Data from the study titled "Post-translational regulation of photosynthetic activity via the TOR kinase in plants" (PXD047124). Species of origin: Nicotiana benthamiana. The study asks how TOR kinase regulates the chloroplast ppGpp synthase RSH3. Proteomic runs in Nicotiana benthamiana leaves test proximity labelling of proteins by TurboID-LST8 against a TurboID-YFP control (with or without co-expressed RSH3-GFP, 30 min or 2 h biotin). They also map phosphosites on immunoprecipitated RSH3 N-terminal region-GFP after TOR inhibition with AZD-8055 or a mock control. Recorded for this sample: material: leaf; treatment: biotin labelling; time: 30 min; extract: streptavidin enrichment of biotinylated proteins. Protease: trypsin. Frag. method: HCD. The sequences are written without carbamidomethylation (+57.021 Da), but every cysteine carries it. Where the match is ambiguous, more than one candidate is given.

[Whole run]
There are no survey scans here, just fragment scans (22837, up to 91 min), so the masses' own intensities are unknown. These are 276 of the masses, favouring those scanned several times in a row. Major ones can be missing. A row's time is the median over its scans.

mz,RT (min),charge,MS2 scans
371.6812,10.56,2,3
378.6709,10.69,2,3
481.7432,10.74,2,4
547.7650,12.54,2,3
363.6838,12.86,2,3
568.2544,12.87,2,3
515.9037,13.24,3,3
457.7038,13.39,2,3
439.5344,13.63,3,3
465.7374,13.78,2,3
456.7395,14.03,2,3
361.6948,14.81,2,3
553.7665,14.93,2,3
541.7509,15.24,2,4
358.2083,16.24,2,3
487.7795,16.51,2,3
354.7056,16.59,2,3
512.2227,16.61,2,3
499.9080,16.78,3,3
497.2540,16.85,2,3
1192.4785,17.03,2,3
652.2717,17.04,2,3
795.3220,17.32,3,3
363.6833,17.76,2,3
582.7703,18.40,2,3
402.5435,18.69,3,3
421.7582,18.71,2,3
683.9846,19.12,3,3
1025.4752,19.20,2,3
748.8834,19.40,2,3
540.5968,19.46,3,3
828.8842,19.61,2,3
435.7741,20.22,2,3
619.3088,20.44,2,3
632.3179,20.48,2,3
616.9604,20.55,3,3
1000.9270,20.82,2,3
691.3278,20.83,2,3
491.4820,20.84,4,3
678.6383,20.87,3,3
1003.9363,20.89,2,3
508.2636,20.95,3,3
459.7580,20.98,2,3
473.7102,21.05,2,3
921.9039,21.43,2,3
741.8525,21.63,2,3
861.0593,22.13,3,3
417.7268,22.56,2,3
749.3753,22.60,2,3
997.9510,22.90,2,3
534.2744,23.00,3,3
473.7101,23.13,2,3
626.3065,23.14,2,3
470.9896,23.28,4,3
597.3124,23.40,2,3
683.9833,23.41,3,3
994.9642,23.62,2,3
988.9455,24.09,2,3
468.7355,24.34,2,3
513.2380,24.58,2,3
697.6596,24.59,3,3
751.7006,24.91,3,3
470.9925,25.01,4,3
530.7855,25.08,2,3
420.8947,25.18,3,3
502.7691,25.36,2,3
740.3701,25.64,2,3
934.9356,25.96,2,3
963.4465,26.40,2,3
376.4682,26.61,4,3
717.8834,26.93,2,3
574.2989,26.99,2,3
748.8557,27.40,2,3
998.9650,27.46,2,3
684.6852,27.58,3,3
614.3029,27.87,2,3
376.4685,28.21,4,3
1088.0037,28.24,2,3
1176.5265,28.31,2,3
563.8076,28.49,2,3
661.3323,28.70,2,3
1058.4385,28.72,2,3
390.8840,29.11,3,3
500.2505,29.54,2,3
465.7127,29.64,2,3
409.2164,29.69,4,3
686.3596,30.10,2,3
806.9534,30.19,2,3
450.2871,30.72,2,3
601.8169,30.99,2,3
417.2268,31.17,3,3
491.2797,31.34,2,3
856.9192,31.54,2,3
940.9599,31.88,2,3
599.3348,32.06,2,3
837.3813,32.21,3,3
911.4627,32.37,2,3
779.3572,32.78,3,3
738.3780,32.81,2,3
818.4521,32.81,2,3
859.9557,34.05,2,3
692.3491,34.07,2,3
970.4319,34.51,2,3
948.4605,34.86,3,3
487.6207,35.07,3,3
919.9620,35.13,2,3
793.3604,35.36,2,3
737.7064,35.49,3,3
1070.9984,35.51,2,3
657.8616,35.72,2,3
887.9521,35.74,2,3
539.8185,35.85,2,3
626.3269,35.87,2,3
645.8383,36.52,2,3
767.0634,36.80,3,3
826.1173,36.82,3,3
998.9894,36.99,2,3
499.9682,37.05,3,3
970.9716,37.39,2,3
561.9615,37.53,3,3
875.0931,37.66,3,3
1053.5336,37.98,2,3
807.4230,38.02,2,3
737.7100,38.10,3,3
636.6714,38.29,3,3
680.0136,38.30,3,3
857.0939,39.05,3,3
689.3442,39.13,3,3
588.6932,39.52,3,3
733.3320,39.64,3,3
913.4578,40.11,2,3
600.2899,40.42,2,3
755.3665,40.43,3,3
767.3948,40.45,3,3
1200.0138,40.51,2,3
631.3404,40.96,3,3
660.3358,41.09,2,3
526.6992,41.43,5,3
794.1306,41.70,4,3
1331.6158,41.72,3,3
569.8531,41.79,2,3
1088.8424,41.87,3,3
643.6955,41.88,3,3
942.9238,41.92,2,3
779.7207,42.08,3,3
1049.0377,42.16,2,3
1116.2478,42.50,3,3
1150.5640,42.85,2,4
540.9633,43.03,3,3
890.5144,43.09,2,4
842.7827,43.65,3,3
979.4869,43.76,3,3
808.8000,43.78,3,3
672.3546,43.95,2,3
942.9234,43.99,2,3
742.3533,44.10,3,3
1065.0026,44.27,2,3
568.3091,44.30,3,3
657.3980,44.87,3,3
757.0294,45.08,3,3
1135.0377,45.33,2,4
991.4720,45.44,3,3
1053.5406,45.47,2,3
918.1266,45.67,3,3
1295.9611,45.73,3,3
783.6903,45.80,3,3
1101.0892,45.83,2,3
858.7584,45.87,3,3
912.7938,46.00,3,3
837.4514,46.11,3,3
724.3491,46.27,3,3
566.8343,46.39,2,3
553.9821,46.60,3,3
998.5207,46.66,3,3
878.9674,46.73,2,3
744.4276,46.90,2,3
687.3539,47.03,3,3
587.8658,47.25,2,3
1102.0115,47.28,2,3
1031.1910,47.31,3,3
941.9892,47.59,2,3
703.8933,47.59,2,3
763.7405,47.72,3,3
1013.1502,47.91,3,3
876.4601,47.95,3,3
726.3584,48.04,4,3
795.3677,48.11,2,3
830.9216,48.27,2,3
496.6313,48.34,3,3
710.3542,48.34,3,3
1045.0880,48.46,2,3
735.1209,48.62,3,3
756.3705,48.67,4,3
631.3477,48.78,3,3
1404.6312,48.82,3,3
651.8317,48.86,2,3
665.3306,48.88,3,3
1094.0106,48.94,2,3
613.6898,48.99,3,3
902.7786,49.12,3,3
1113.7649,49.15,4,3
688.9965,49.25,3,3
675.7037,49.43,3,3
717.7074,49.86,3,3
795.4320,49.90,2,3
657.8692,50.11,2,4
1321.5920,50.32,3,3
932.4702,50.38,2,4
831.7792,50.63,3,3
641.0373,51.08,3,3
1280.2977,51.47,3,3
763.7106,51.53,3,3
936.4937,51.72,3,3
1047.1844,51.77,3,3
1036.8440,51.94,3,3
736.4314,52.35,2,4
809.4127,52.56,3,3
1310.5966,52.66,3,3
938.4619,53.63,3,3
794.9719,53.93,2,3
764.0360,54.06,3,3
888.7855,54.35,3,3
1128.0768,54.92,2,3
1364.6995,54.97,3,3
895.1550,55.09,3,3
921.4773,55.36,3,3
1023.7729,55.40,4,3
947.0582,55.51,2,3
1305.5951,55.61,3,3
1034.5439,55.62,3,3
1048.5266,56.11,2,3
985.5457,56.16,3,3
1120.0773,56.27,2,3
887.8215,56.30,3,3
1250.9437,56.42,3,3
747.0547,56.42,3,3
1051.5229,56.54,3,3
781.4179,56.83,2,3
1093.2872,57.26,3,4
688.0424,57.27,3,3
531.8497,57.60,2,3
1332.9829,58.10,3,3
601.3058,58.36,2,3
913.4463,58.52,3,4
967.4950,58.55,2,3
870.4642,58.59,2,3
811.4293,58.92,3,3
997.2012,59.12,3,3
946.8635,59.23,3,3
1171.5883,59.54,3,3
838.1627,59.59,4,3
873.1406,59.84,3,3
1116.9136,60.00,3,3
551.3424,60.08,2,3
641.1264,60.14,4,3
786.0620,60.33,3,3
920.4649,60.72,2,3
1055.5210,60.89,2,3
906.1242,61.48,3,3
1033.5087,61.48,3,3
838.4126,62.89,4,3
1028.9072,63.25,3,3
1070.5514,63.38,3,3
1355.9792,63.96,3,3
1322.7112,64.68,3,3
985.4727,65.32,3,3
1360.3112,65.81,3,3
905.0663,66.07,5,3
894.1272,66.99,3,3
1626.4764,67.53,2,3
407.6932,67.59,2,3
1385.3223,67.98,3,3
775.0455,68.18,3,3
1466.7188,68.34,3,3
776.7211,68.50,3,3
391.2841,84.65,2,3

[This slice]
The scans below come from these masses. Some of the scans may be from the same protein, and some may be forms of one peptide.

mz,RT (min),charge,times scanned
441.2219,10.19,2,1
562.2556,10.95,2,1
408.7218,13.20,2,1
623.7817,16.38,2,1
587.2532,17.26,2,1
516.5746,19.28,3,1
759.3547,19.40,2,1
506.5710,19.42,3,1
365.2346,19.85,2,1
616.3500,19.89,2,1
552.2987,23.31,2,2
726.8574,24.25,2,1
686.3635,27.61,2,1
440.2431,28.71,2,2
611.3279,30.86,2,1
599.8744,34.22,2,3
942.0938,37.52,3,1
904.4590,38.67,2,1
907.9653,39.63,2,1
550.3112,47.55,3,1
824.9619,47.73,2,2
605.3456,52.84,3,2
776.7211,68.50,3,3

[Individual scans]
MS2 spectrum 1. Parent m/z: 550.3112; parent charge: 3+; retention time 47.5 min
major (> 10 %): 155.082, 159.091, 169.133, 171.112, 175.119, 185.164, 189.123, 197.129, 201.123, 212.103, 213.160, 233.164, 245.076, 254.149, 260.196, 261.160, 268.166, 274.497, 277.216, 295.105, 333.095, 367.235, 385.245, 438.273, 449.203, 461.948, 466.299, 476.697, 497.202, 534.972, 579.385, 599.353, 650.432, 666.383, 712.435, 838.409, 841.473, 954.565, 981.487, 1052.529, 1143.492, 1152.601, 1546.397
Marked peaks: y2 +AV 189.123, y4 +PV 385.245, b2 +VL 213.160, b4 +PG 367.235, b5 +V 466.299, b6 +I 579.385, b7 +A 650.432, y2-H2O 171.112, y10-H2O 981.487, y11-H2O 1052.529, a2 185.164, int(PGV) 254.149, int(LPG) 268.166, int(PGVIA) 438.273
Ranking:
  VLPGVIALDEADAPVAV	probable

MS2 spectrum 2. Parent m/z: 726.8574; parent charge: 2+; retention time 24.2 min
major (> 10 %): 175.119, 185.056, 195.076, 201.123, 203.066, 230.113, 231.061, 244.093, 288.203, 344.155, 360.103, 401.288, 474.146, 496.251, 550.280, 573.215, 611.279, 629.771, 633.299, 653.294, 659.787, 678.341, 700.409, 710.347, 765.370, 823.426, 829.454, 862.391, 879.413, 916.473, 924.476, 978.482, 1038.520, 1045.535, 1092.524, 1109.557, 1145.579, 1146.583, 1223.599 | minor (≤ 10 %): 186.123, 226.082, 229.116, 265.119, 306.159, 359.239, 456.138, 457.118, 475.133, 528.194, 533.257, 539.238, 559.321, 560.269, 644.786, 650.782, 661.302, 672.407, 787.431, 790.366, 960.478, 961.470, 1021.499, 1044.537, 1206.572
Marked peaks: y1 +R 175.119, y4 +FSS 496.251, y5 +D 611.279, y6 +V 710.347, y7 +L 823.426, y8 +T 924.476, y9 +N 1038.520, y10 +A 1109.557, y11 +N 1223.599, b2 +TQ 230.113, b3 +N 344.155, y9-NH3 1021.499, y10-NH3 1092.524, y11-NH3 1206.572
Ranking:
  TQNANTLVDFSSR	secure
Probably co-isolated: DDENVNSQPFMR/2 at m/z 726.31, with b2 231.061, y2 306.159, b3 360.103, b4 474.146, y4 550.280, b5 573.215, y5 678.341, y6 765.370, y7 879.413, y8 978.482

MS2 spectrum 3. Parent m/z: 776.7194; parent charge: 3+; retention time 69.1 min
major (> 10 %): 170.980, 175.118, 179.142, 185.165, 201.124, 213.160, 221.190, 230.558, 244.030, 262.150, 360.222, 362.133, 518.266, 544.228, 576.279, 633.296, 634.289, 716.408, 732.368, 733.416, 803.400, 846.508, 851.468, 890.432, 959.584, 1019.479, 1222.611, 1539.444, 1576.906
Marked peaks: none made
Ranking: unassigned

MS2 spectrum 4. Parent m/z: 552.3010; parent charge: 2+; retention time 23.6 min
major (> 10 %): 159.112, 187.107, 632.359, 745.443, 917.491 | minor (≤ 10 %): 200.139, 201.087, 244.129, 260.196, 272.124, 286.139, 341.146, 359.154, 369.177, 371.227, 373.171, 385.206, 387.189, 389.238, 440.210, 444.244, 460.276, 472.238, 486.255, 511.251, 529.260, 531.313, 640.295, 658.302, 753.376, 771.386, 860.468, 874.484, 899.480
Marked peaks: y2 +LK 260.196, y3 +E 389.238, y4 +A 460.276, y5 +A 531.313, y6 +T 632.359, y7 +L 745.443, y8 +D 860.468, y9 +G 917.491, b2 +SV 187.107, b3 +G 244.129, b4 +D 359.154, b5 +L 472.238, y3-H2O 371.227, y9-H2O 899.480, b4-H2O 341.146, a2 159.112, a5 444.244, int(AE) 201.087, int(VGD) 272.124, int(GDL) 286.139, int(TAAE) 373.171, int(VGDL) 385.206, int(GDLT) 387.189
Ranking:
  SVGDLTAAELK	secure

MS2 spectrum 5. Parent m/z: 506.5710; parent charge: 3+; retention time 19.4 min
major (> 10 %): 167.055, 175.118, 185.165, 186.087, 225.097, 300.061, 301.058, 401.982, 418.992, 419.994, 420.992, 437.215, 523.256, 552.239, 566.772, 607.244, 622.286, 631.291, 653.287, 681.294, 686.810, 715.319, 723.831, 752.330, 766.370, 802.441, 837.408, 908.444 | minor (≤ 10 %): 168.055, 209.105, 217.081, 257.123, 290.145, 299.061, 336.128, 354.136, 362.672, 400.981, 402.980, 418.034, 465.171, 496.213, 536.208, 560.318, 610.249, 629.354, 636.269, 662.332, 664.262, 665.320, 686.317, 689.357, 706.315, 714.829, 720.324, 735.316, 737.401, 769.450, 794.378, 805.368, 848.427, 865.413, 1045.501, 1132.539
Marked peaks: y1 +R 175.118, y2 +D 290.145, y3 +F 437.215, y4 +D 552.239, y5 +T 653.287, y6 +I 766.370, y7 +A 837.408, y8 +A 908.444, y9 +H 1045.501, y9++ 523.256, y10 +S 1132.539, y10++ 566.772, y11++ +E 631.291, y13++ +GQ 723.831, b3 +AGQ 257.123, b7 681.294, b8 +A 752.330, b9 +I 865.413, y11-H2O++ 622.286, y12-H2O++ 686.317, y12-NH3++ 686.810, y13-H2O++ 714.829, y13-NH3++ 715.319, b7-NH3 664.262, int(GQ) 186.087, int(HA) 209.105, int(ES) 217.081, int(SH) 225.097
Ranking:
  AGQESHAAITDFDR	secure

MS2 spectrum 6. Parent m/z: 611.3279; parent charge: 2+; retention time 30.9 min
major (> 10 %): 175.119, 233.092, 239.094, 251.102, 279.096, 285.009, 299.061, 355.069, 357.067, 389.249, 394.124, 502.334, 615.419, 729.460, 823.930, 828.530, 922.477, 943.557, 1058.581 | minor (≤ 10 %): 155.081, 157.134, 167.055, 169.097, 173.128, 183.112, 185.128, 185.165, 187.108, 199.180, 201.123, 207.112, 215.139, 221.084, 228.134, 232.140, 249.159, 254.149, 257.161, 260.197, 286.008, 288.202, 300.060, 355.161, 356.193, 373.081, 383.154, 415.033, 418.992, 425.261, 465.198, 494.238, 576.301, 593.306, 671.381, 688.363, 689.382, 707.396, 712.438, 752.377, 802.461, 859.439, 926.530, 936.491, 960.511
Marked peaks: y1 +R 175.119, y2 +I 288.202, y3 +T 389.249, y4 +I 502.334, y5 +L 615.419, y6 +N 729.460, y7 +V 828.530, y8 +D 943.557, y9 +D 1058.581, b2 +YD 279.096, b3 +D 394.124, y6-NH3 712.438, y8-NH3 926.530, a2 251.102
Ranking:
  YDDVNLITIR	secure

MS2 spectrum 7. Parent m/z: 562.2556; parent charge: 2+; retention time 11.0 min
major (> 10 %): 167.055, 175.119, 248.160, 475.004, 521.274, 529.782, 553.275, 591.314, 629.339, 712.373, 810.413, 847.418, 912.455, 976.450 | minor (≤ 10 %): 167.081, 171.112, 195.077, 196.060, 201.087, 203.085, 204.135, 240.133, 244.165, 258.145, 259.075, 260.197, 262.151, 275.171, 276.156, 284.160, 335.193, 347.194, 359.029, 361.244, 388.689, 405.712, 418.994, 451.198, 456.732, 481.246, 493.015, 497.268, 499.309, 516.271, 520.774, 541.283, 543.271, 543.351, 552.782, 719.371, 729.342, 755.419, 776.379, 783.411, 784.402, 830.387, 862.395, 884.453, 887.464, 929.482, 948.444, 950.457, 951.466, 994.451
Marked peaks: y1 +R 175.119, y2 +S 262.151, y5 +SLE 591.314, y6 +Q 719.371, y7 +Q 847.418, y8 +M(ox) 994.451, y7-NH3 830.387, y8-H2O 976.450, b2-H2O 259.075
Ranking:
  EM(ox)QQSLESR	secure

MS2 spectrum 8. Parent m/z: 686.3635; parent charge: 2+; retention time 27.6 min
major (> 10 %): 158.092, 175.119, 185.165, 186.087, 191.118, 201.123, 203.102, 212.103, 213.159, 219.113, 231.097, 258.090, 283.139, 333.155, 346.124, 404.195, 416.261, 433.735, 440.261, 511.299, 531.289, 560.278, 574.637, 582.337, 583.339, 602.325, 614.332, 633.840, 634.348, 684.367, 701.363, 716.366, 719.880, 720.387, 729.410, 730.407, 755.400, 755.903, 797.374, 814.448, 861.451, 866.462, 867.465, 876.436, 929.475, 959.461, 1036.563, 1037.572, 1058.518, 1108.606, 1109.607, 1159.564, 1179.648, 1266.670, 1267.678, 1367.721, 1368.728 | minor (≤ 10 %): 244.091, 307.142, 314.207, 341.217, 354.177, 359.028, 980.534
Marked peaks: y2 +CK 307.142, y3 +P 404.195, y5 +PL 614.332, y6 +S 701.363, y7 +L 814.448, y8 +D 929.475, y9 +E 1058.518, y10 +T 1159.564, b2 +LV 213.159, b3 +T 314.207, a2 185.165, int(TED) 346.124
Ranking:
  LVTEDLSPLPCK	favoured

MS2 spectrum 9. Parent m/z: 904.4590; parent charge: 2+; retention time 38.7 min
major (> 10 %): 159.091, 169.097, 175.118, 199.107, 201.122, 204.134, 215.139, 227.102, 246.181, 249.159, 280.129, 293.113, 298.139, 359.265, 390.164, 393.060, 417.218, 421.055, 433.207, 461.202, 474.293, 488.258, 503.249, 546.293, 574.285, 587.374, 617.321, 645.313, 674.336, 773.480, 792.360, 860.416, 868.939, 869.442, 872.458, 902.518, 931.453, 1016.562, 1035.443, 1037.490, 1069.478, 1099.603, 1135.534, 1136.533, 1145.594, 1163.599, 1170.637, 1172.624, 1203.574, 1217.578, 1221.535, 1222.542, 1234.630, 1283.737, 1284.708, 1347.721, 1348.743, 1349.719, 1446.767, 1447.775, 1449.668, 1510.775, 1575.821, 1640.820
Marked peaks: y2 +VK 246.181, y3 +L 359.265, y4 +D 474.293, y5 +L 587.374, y7 +SV 773.480, y8 +E 902.518, y9 +N 1016.562, y10 +M(ox) 1163.599, y11 +A 1234.630, y12 +L 1347.721, y13 +Y 1510.775, y15++ +PE 868.939, b2 +AP 169.097, b3 +E 298.139, b4 +Y 461.202, b5 +L 574.285, b7 +AM(ox) 792.360, b9 +NE 1035.443, b11 +SV 1221.535, b13 +LD 1449.668, y10-CH4SO 1099.603, y10-H2O 1145.594, y11-CH4SO 1170.637, y14-CH4SO 1575.821, b3-H2O 280.129, a4 433.207, a5 546.293, precursor-CH4SO++ 872.458, int(PE-CO) 199.107, int(PE) 227.102, int(EY) 293.113, int(PEY) 390.164, int(PEYL) 503.249, y15++ isotope 869.442, b11 isotope 1222.542
Ranking:
  APEYLAM(ox)NESVLDLVK	secure

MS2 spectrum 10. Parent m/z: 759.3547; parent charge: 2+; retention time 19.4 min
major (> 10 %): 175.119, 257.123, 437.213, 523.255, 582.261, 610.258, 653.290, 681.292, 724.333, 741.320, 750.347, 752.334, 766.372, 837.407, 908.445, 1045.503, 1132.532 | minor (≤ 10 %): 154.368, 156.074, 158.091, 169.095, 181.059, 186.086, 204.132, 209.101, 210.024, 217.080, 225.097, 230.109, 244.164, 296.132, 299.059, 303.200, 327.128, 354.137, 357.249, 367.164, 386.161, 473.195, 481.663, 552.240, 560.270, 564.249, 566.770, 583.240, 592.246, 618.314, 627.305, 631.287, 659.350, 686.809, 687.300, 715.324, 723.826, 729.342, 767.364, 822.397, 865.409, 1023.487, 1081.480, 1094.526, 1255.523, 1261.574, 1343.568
The same neutral mass as scan 5, in a different charge state and at about the same time. The peaks in common include scan 5's y7, y8, y9, y9++, y10, y10++, y11++ and y13++.
Marked peaks: y1 +R 175.119, y3 +FD 437.213, y4 +D 552.240, y5 +T 653.290, y6 +I 766.372, y7 +A 837.407, y8 +A 908.445, y9 +H 1045.503, y9++ 523.255, y10 +S 1132.532, y10++ 566.770, y11 +E 1261.574, y11++ 631.287, y13++ +GQ 723.826, b3 +AGQ 257.123, b4 +E 386.161, b5 +S 473.195, b6 +H 610.258, b7 +A 681.292, b8 +A 752.334, b9 +I 865.409, b11 +TD 1081.480, b13 +FD 1343.568, y1-NH3 158.091, y12-NH3++ 686.809, y13-NH3++ 715.324, b6-H2O 592.246, a6 582.261, a8 724.333, precursor-H2O++ 750.347, int(GQ) 186.086, int(HA) 209.101, int(ES) 217.080, int(SH) 225.097, int(SHA) 296.132, int(ESH) 354.137
Ranking:
  AGQESHAAITDFDR	secure

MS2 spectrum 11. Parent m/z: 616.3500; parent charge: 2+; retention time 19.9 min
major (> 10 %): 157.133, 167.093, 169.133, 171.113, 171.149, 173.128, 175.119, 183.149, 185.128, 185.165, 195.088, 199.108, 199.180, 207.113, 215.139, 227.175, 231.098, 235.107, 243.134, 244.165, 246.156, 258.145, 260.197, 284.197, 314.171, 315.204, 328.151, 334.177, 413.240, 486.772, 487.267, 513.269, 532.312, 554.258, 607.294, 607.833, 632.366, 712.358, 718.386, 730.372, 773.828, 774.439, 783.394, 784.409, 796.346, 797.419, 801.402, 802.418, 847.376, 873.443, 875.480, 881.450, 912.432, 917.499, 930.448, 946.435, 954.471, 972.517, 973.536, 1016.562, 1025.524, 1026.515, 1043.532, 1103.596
Compared with scan 4, the neutral mass is about 128.10 Da heavier. Recurring here: that scan's y2, y6 and y9. Moved by the same mass: that scan's b2 to 315.204 (b3 here).
Marked peaks: y2 +LK 260.197, y6 632.366, y9 +GDL 917.499, y10 +V 1016.562, y11 +S 1103.596, b3 +KSV 315.204, b10 972.517, b2-NH3 199.108, b10-H2O 954.471, precursor-NH3++ 607.833
Ranking:
  KSVGDLTAAELK	probable

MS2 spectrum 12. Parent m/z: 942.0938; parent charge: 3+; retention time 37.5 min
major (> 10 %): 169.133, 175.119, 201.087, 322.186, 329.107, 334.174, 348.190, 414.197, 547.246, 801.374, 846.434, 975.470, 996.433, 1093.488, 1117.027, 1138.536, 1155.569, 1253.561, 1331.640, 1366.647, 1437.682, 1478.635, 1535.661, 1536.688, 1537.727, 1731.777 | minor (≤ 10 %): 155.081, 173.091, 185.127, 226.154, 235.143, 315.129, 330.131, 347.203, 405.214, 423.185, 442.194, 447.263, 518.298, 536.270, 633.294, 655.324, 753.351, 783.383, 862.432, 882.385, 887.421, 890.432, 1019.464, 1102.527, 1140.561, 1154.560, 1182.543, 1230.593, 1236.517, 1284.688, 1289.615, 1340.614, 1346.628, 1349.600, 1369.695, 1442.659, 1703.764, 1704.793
Marked peaks: y1 +R 175.119, y2 +F 322.186, y6 753.351, y7 +E 882.385, y8 +N 996.433, y9 +P 1093.488, y9++ 547.246, y11 +PV 1289.615, y12 +G 1346.628, y15 +DLE 1703.764, y19++ 1117.027, b2 +AE 201.087, b3 +E 330.131, b10 1236.517, b11 +L 1349.600, b12 +E 1478.635, b13 +G 1535.661, b15 +PV 1731.777, a2 173.091, int(PNET) 442.194
Ranking:
  AEEFDPERFDLEGPVPNETNTDFR	secure
Probably co-isolated: LAYVALDYEQELETAR/2 at m/z 942.47, with b2 185.127, y3 347.203, b3 348.190, b4 447.263, b5 518.298, y7 846.434, y8 975.470, y9 1138.536, y10 1253.561, y11 1366.647, y12 1437.682

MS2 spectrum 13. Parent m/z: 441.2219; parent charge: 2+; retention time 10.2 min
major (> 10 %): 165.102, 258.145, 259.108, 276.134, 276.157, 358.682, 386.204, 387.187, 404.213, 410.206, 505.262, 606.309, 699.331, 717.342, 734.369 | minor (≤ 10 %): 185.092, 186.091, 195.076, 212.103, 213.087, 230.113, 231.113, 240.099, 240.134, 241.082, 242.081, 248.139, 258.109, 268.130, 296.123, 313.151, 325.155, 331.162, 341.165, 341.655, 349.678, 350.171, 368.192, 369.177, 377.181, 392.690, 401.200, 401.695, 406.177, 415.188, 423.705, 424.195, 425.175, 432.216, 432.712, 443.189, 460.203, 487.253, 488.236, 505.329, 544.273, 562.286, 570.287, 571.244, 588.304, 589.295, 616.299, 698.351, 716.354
Marked peaks: y2 +EK 276.157, y3 +Q 404.213, y4 +T 505.262, y5 +T 606.309, y6 +Q 734.369, b2 +FQ 276.134, b3 +T 377.181, y2-H2O 258.145, y3-H2O 386.204, y3-NH3 387.187, y4-H2O 487.253, y4-NH3 488.236, y5-H2O 588.304, y6-H2O 716.354, y6-NH3 717.342, y6-H2O++ 358.682, b2-NH3 259.108, a2 248.139, precursor-H2O++ 432.216, precursor-NH3++ 432.712, int(QT-H2O) 212.103, int(QT) 230.113, int(QE-H2O) 240.099, int(QE) 258.109, int(QTT-H2O) 313.151, int(QTT) 331.162, int(TTQE) 460.203
Ranking:
  FQTTQEK	secure

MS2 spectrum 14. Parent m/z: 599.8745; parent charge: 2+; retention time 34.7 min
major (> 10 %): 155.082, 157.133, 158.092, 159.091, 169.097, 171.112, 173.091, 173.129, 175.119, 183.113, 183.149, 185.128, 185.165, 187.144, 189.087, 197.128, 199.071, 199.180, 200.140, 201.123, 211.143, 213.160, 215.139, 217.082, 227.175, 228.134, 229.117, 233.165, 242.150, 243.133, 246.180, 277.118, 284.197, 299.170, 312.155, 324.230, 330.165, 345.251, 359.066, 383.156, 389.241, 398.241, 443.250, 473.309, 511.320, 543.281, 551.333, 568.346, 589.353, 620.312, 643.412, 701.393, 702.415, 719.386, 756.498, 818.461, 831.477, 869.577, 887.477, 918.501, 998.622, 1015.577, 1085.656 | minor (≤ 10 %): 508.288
Marked peaks: y2 +VK 246.180, y3 +V 345.251, y4 +Q 473.309, y6 +GI 643.412, y7 +L 756.498, y8 +L 869.577, y9 +E 998.622, y10 +S 1085.656, b2 +LS 201.123, b3 +E 330.165, b4 +L 443.250, b2-H2O 183.113, b3-H2O 312.155, a2 173.129, int(LG) 171.112, int(SE-CO) 189.087, int(SE-H2O) 199.071, int(LL-CO) 199.180, int(QV-CO) 200.140, int(EL-CO) 215.139, int(SE) 217.082, int(LL) 227.175, int(QV) 228.134, int(IQ) 242.150, int(EL) 243.133, int(LLG) 284.197, int(GIQ) 299.170, int(GIQV) 398.241
Ranking:
  LSELLGIQVVK	secure

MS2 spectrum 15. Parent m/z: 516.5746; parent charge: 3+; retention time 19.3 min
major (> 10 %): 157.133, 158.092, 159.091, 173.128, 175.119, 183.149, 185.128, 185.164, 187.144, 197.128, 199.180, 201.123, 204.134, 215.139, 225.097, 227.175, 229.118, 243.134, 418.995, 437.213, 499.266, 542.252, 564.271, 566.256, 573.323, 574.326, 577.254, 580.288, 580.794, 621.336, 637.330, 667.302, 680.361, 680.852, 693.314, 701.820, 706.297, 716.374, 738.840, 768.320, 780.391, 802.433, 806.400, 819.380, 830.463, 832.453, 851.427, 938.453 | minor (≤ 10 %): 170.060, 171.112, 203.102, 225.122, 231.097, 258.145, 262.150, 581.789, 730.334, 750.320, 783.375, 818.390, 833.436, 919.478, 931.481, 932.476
Marked peaks: y1 +R 175.119, y3 +FD 437.213, y4 +E 566.256, y5 +T 667.302, y6 +I 780.391, y7 +A 851.427, y8 +S 938.453, y10++ +SH 581.789, y13++ +GQE 738.840, b8 768.320, y1-NH3 158.092, y12-NH3++ 701.820, y13-NH3++ 730.334, b8-H2O 750.320
Ranking:
  AGQESHSAITEFDR	secure

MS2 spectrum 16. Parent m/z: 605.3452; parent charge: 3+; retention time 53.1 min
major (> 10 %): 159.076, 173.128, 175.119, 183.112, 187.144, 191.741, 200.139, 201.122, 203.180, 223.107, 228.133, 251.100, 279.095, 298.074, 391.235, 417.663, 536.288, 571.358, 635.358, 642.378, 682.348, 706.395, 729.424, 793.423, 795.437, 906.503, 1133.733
Marked peaks: y1 +R 175.119, y4 +TM(ox)L 536.288, y5 +V 635.358, y6 +A 706.395, y7 +S 793.423, y8 +L 906.503, b2 +NL 228.133, b7 682.348, b8 +L 795.437, y5-CH4SO 571.358, y7-CH4SO 729.424, a2 200.139, int(SA) 159.076, int(LS-CO) 173.128, int(LS-H2O) 183.112, int(LS) 201.122
Ranking:
  NLANPTALLLSAVTM(ox)LR	secure

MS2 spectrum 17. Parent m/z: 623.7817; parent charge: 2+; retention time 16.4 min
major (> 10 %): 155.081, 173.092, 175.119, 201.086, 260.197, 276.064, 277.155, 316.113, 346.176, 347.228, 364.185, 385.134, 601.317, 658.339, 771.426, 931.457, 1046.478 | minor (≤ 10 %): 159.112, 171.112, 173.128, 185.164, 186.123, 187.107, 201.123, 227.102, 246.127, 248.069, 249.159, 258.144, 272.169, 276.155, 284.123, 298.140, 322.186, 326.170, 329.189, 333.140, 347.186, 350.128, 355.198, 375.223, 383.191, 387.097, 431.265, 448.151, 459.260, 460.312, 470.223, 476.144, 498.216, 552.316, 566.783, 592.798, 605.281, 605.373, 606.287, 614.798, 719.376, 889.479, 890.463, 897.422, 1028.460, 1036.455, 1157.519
Marked peaks: y2 +EK 276.155, y3 +V 375.223, y5 +PE 601.317, y6 +G 658.339, y7 +I 771.426, y8 +C 931.457, y9 +D 1046.478, b2 +AE 201.086, b3 +D 316.113, b4 +C 476.144, y2-H2O 258.144, y10-H2O 1157.519, a2 173.092, a4 448.151, int(GP) 155.081, int(IG) 171.112, int(PE) 227.102, int(DC-CO) 248.069, int(DC) 276.064, int(GPE) 284.123, int(PEV) 326.170, int(GPEV) 383.191
Ranking:
  AEDCIGPEVEK	secure

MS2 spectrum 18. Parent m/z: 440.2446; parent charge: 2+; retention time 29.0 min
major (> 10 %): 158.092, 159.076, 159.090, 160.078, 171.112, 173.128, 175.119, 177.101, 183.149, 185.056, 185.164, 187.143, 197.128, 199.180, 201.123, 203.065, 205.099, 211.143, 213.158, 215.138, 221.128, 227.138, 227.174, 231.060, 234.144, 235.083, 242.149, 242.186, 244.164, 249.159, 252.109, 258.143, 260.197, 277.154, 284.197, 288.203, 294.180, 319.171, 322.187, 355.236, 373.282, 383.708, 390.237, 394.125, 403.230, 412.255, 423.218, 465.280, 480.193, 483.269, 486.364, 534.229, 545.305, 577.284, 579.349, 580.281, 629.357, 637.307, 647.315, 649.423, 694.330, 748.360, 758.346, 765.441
Marked peaks: y2 +IK 260.197, y3 +L 373.282, y4 +L 486.364, y5 +Y 649.423, b2 +DD 231.060, b3 +Y 394.125, y2-H2O 242.186, a2 203.065
Ranking:
  DDYLLIK	probable
Probably co-isolated: HGGGGGGFGGGGFGSR/3 at m/z 440.87, with y1 175.119, b3 252.109, y3 319.171, b7 480.193, y6 580.281, y7 637.307, y8 694.330

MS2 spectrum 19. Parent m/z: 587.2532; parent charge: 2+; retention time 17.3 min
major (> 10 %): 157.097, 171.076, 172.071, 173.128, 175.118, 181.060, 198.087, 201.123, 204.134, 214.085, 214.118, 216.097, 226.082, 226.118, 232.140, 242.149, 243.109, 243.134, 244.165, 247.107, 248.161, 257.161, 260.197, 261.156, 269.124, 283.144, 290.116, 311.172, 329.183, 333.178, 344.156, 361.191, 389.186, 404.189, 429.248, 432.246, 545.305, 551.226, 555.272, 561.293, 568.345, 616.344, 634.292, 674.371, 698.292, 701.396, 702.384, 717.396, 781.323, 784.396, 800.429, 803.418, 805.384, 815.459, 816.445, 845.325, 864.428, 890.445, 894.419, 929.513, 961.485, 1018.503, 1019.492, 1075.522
Marked peaks: y1 +R 175.118, y2 +G 232.140, y4 +GD 404.189, y5 +M(ox) 551.226, y6 +F 698.292, y7 +M(ox) 845.325, b2 +TN 216.097, b3 +I 329.183, y6-CH4SO 634.292, y8-CH4SO 894.419, b2-H2O 198.087, b3-H2O 311.172
Ranking:
  TNIM(ox)FM(ox)GDGR	secure
Probably co-isolated: VGGASELEVGEK/2 at m/z 587.80, with b2 157.097, b3 214.118, y3 333.178, y4 432.246, y6 674.371, y7 803.418, y8 890.445, y9 961.485, y10 1018.503, y11 1075.522

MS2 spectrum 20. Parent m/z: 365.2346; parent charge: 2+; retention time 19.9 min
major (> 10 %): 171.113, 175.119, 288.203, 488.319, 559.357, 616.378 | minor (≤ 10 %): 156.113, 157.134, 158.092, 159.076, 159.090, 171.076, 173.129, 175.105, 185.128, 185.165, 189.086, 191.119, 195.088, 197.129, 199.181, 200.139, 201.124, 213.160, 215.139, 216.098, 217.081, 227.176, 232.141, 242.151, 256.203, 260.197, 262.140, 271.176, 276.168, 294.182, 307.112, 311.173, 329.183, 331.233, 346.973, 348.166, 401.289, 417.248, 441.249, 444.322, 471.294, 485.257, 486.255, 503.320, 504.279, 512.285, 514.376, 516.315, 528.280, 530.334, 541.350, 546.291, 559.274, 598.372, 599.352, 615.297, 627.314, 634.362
Marked peaks: y1 +R 175.119, y2 +I 288.203, y3 +L 401.289, y4 +S 488.319, y5 +A 559.357, y6 +G 616.378, b2 +IG 171.113, b3 +A 242.151, b4 +S 329.183, y1-NH3 158.092, y2-NH3 271.176, y4-NH3 471.294, y5-H2O 541.350, y6-H2O 598.372, y6-NH3 599.352, b4-H2O 311.173, int(AS) 159.076, int(SL-CO) 173.129, int(LI-CO) 199.181, int(SL) 201.124, int(GAS) 216.098, int(LI) 227.176
Ranking:
  IGASLIR	uncertain
  LGASILR	uncertain
Leucine and isoleucine cannot be told apart here.

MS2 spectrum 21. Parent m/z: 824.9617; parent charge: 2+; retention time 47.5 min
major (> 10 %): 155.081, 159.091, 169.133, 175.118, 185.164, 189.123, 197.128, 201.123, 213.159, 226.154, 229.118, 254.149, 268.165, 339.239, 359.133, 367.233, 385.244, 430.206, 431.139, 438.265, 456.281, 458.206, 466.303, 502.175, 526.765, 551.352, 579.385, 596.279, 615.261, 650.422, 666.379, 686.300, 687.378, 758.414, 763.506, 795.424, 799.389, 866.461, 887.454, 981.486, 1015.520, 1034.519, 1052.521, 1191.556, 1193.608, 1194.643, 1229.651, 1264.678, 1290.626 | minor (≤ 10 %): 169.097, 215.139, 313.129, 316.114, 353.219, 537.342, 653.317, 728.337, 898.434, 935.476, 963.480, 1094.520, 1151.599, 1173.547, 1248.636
Same neutral mass as scan 1, at another charge and at about the same time. The peaks in common include that scan's b2, b4, b5, b6, b7, y2 and y4.
Marked peaks: y2 +AV 189.123, y4 +PV 385.244, y5 +A 456.281, b2 +VL 213.159, b4 +PG 367.233, b5 +V 466.303, b6 +I 579.385, b7 +A 650.422, b8 +L 763.506, b13 1264.678, y10-H2O 981.486, y11-H2O 1052.521, a2 185.164, a4 339.239, int(PGV) 254.149, int(LPG) 268.165, int(DEA) 316.114, int(DEAD) 431.139, int(PGVIAL) 551.352
Ranking:
  VLPGVIALDEADAPVAV	secure

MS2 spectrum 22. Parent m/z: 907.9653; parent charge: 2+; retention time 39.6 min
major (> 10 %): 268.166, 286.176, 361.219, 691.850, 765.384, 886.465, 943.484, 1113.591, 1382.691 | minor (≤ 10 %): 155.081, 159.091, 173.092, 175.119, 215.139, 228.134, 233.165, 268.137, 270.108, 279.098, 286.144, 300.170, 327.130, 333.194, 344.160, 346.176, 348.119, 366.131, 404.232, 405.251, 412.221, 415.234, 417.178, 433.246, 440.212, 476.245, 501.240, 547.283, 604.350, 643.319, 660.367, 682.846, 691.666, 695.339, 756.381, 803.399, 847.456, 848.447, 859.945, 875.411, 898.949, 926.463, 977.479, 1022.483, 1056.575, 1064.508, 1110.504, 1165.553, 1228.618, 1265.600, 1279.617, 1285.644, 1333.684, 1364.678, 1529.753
Marked peaks: y1 +R 175.119, y3 +SV 361.219, y4 +D 476.245, y5 +A 547.283, y6 +I 660.367, y8 +PE 886.465, y9 +G 943.484, y10 +I 1056.575, y11 +G 1113.591, y12 +D 1228.618, y13 +G 1285.644, y13++ 643.319, y14 +P 1382.691, y14++ 691.850, y15 +F 1529.753, y15++ 765.384, b2 +AT 173.092, b3 +L 286.176, b4 +F 433.246, y9-NH3 926.463, y14-H2O 1364.678, y14-H2O++ 682.846, y15-H2O++ 756.381, b2-H2O 155.081, b3-H2O 268.166, b4-H2O 415.234, a4 405.251, int(TL) 215.139, int(GIG) 228.134, int(PGD) 270.108, int(PGDG) 327.130, int(FPGD) 417.178, int(PGDGI) 440.212
Ranking:
  ATLFPGDGIGPEIADSVR	secure

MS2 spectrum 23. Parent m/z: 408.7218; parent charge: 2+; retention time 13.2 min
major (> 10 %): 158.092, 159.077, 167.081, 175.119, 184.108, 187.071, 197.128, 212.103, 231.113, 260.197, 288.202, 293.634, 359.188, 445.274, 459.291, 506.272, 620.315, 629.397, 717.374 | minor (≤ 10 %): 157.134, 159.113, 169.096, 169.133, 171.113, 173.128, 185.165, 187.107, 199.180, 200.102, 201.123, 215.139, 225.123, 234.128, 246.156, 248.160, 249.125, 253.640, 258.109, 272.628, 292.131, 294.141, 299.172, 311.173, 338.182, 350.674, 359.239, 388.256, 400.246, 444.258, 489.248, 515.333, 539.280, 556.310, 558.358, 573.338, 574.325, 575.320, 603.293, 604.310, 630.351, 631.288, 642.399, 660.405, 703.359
Marked peaks: y1 +R 175.119, y2 +Y 338.182, y4 +PA 506.272, y4++ 253.640, y5 +N 620.315, y6 +P 717.374, y6++ 359.188, b2 +VP 197.128, b3 +N 311.173, y1-NH3 158.092, y4-NH3 489.248, y5-NH3 603.293, y6-NH3++ 350.674, b3-NH3 294.141, a2 169.133, int(PA) 169.096, int(PN-CO) 184.108, int(PN) 212.103
Ranking:
  VPNPAYR	probable

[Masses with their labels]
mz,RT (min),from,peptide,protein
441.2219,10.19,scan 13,FQTTQEK,60S ribosomal protein L3 (A0A1U7XIX1)
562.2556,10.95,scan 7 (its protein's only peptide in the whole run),EM(ox)QQSLESR,"Probable inactive ATP-dependent zinc metalloprotease FTSHI 5, chloroplastic (A0A1S4DLD5) (rests on one peptide)"
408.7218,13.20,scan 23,VPNPAYR,Calreticulin (A0A1U7XIC5)
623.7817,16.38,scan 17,AEDCIGPEVEK,"a variant or close relative of Phosphoglycerate kinase, chloroplastic (Q42961)"
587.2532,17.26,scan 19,TNIM(ox)FM(ox)GDGR,Pectinesterase (A0A1U7VKL8)
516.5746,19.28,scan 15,AGQESHSAITEFDR,a variant or close relative of 60S ribosomal protein L3 (A0A1U7XIX1)
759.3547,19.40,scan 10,AGQESHAAITDFDR,60S ribosomal protein L3 (A0A1U7XIX1)
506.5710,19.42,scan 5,AGQESHAAITDFDR,60S ribosomal protein L3 (A0A1U7XIX1)
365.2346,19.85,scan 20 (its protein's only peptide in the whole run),IGASLIR (I or L uncertain),Peroxidase (A0A1U7XCL1) (rests on one peptide)
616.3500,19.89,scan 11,KSVGDLTAAELK,"Phosphoglycerate kinase, chloroplastic (Q42961)"
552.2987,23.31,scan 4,SVGDLTAAELK,"Phosphoglycerate kinase, chloroplastic (Q42961)"
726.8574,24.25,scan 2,TQNANTLVDFSSR,"Protein THYLAKOID FORMATION1, chloroplastic (A0A1U7WJD5)"
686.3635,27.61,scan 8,LVTEDLSPLPCK (uncertain),-
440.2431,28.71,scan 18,DDYLLIK,60S ribosomal protein L3 (A0A1U7XIX1)
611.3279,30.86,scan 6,YDDVNLITIR,"3-isopropylmalate dehydrogenase, chloroplastic (A0A1U7XHC8)"
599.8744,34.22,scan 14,LSELLGIQVVK,"Phosphoglycerate kinase, chloroplastic (Q42961)"
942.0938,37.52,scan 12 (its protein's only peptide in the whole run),AEEFDPERFDLEGPVPNETNTDFR,"Carotene epsilon-monooxygenase, chloroplastic (A0A1U7UMF8) (rests on one peptide)"
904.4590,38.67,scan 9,APEYLAM(ox)NESVLDLVK,Protein DJ-1 homolog D (A0A1U7X3H2)
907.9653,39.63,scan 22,ATLFPGDGIGPEIADSVR,"3-isopropylmalate dehydrogenase, chloroplastic (A0A1U7XHC8)"
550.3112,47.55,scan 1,VLPGVIALDEADAPVAV,"Phosphoglycerate kinase, chloroplastic (Q42961)"
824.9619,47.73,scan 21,VLPGVIALDEADAPVAV,"Phosphoglycerate kinase, chloroplastic (Q42961)"
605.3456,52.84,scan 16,NLANPTALLLSAVTM(ox)LR,"3-isopropylmalate dehydrogenase, chloroplastic (A0A1U7XHC8)"
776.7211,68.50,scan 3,unknown,-

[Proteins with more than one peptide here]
- Scans 1, 4, 11, 14, 17 and 21: 5 peptides of Phosphoglycerate kinase, chloroplastic (Q42961, Nicotiana tabacum) or of its close relatives.
- Scans 5, 10, 13, 15 and 18: 4 peptides of 60S ribosomal protein L3 (LOC104234946, A0A1U7XIX1, Nicotiana sylvestris) or of its close relatives.
- Scans 6, 16 and 22: 3 peptides of 3-isopropylmalate dehydrogenase, chloroplastic (LOC104234078, A0A1U7XHC8, Nicotiana sylvestris). These scans cover residues 36-53, 139-148 and 302-318 of its 364 residues.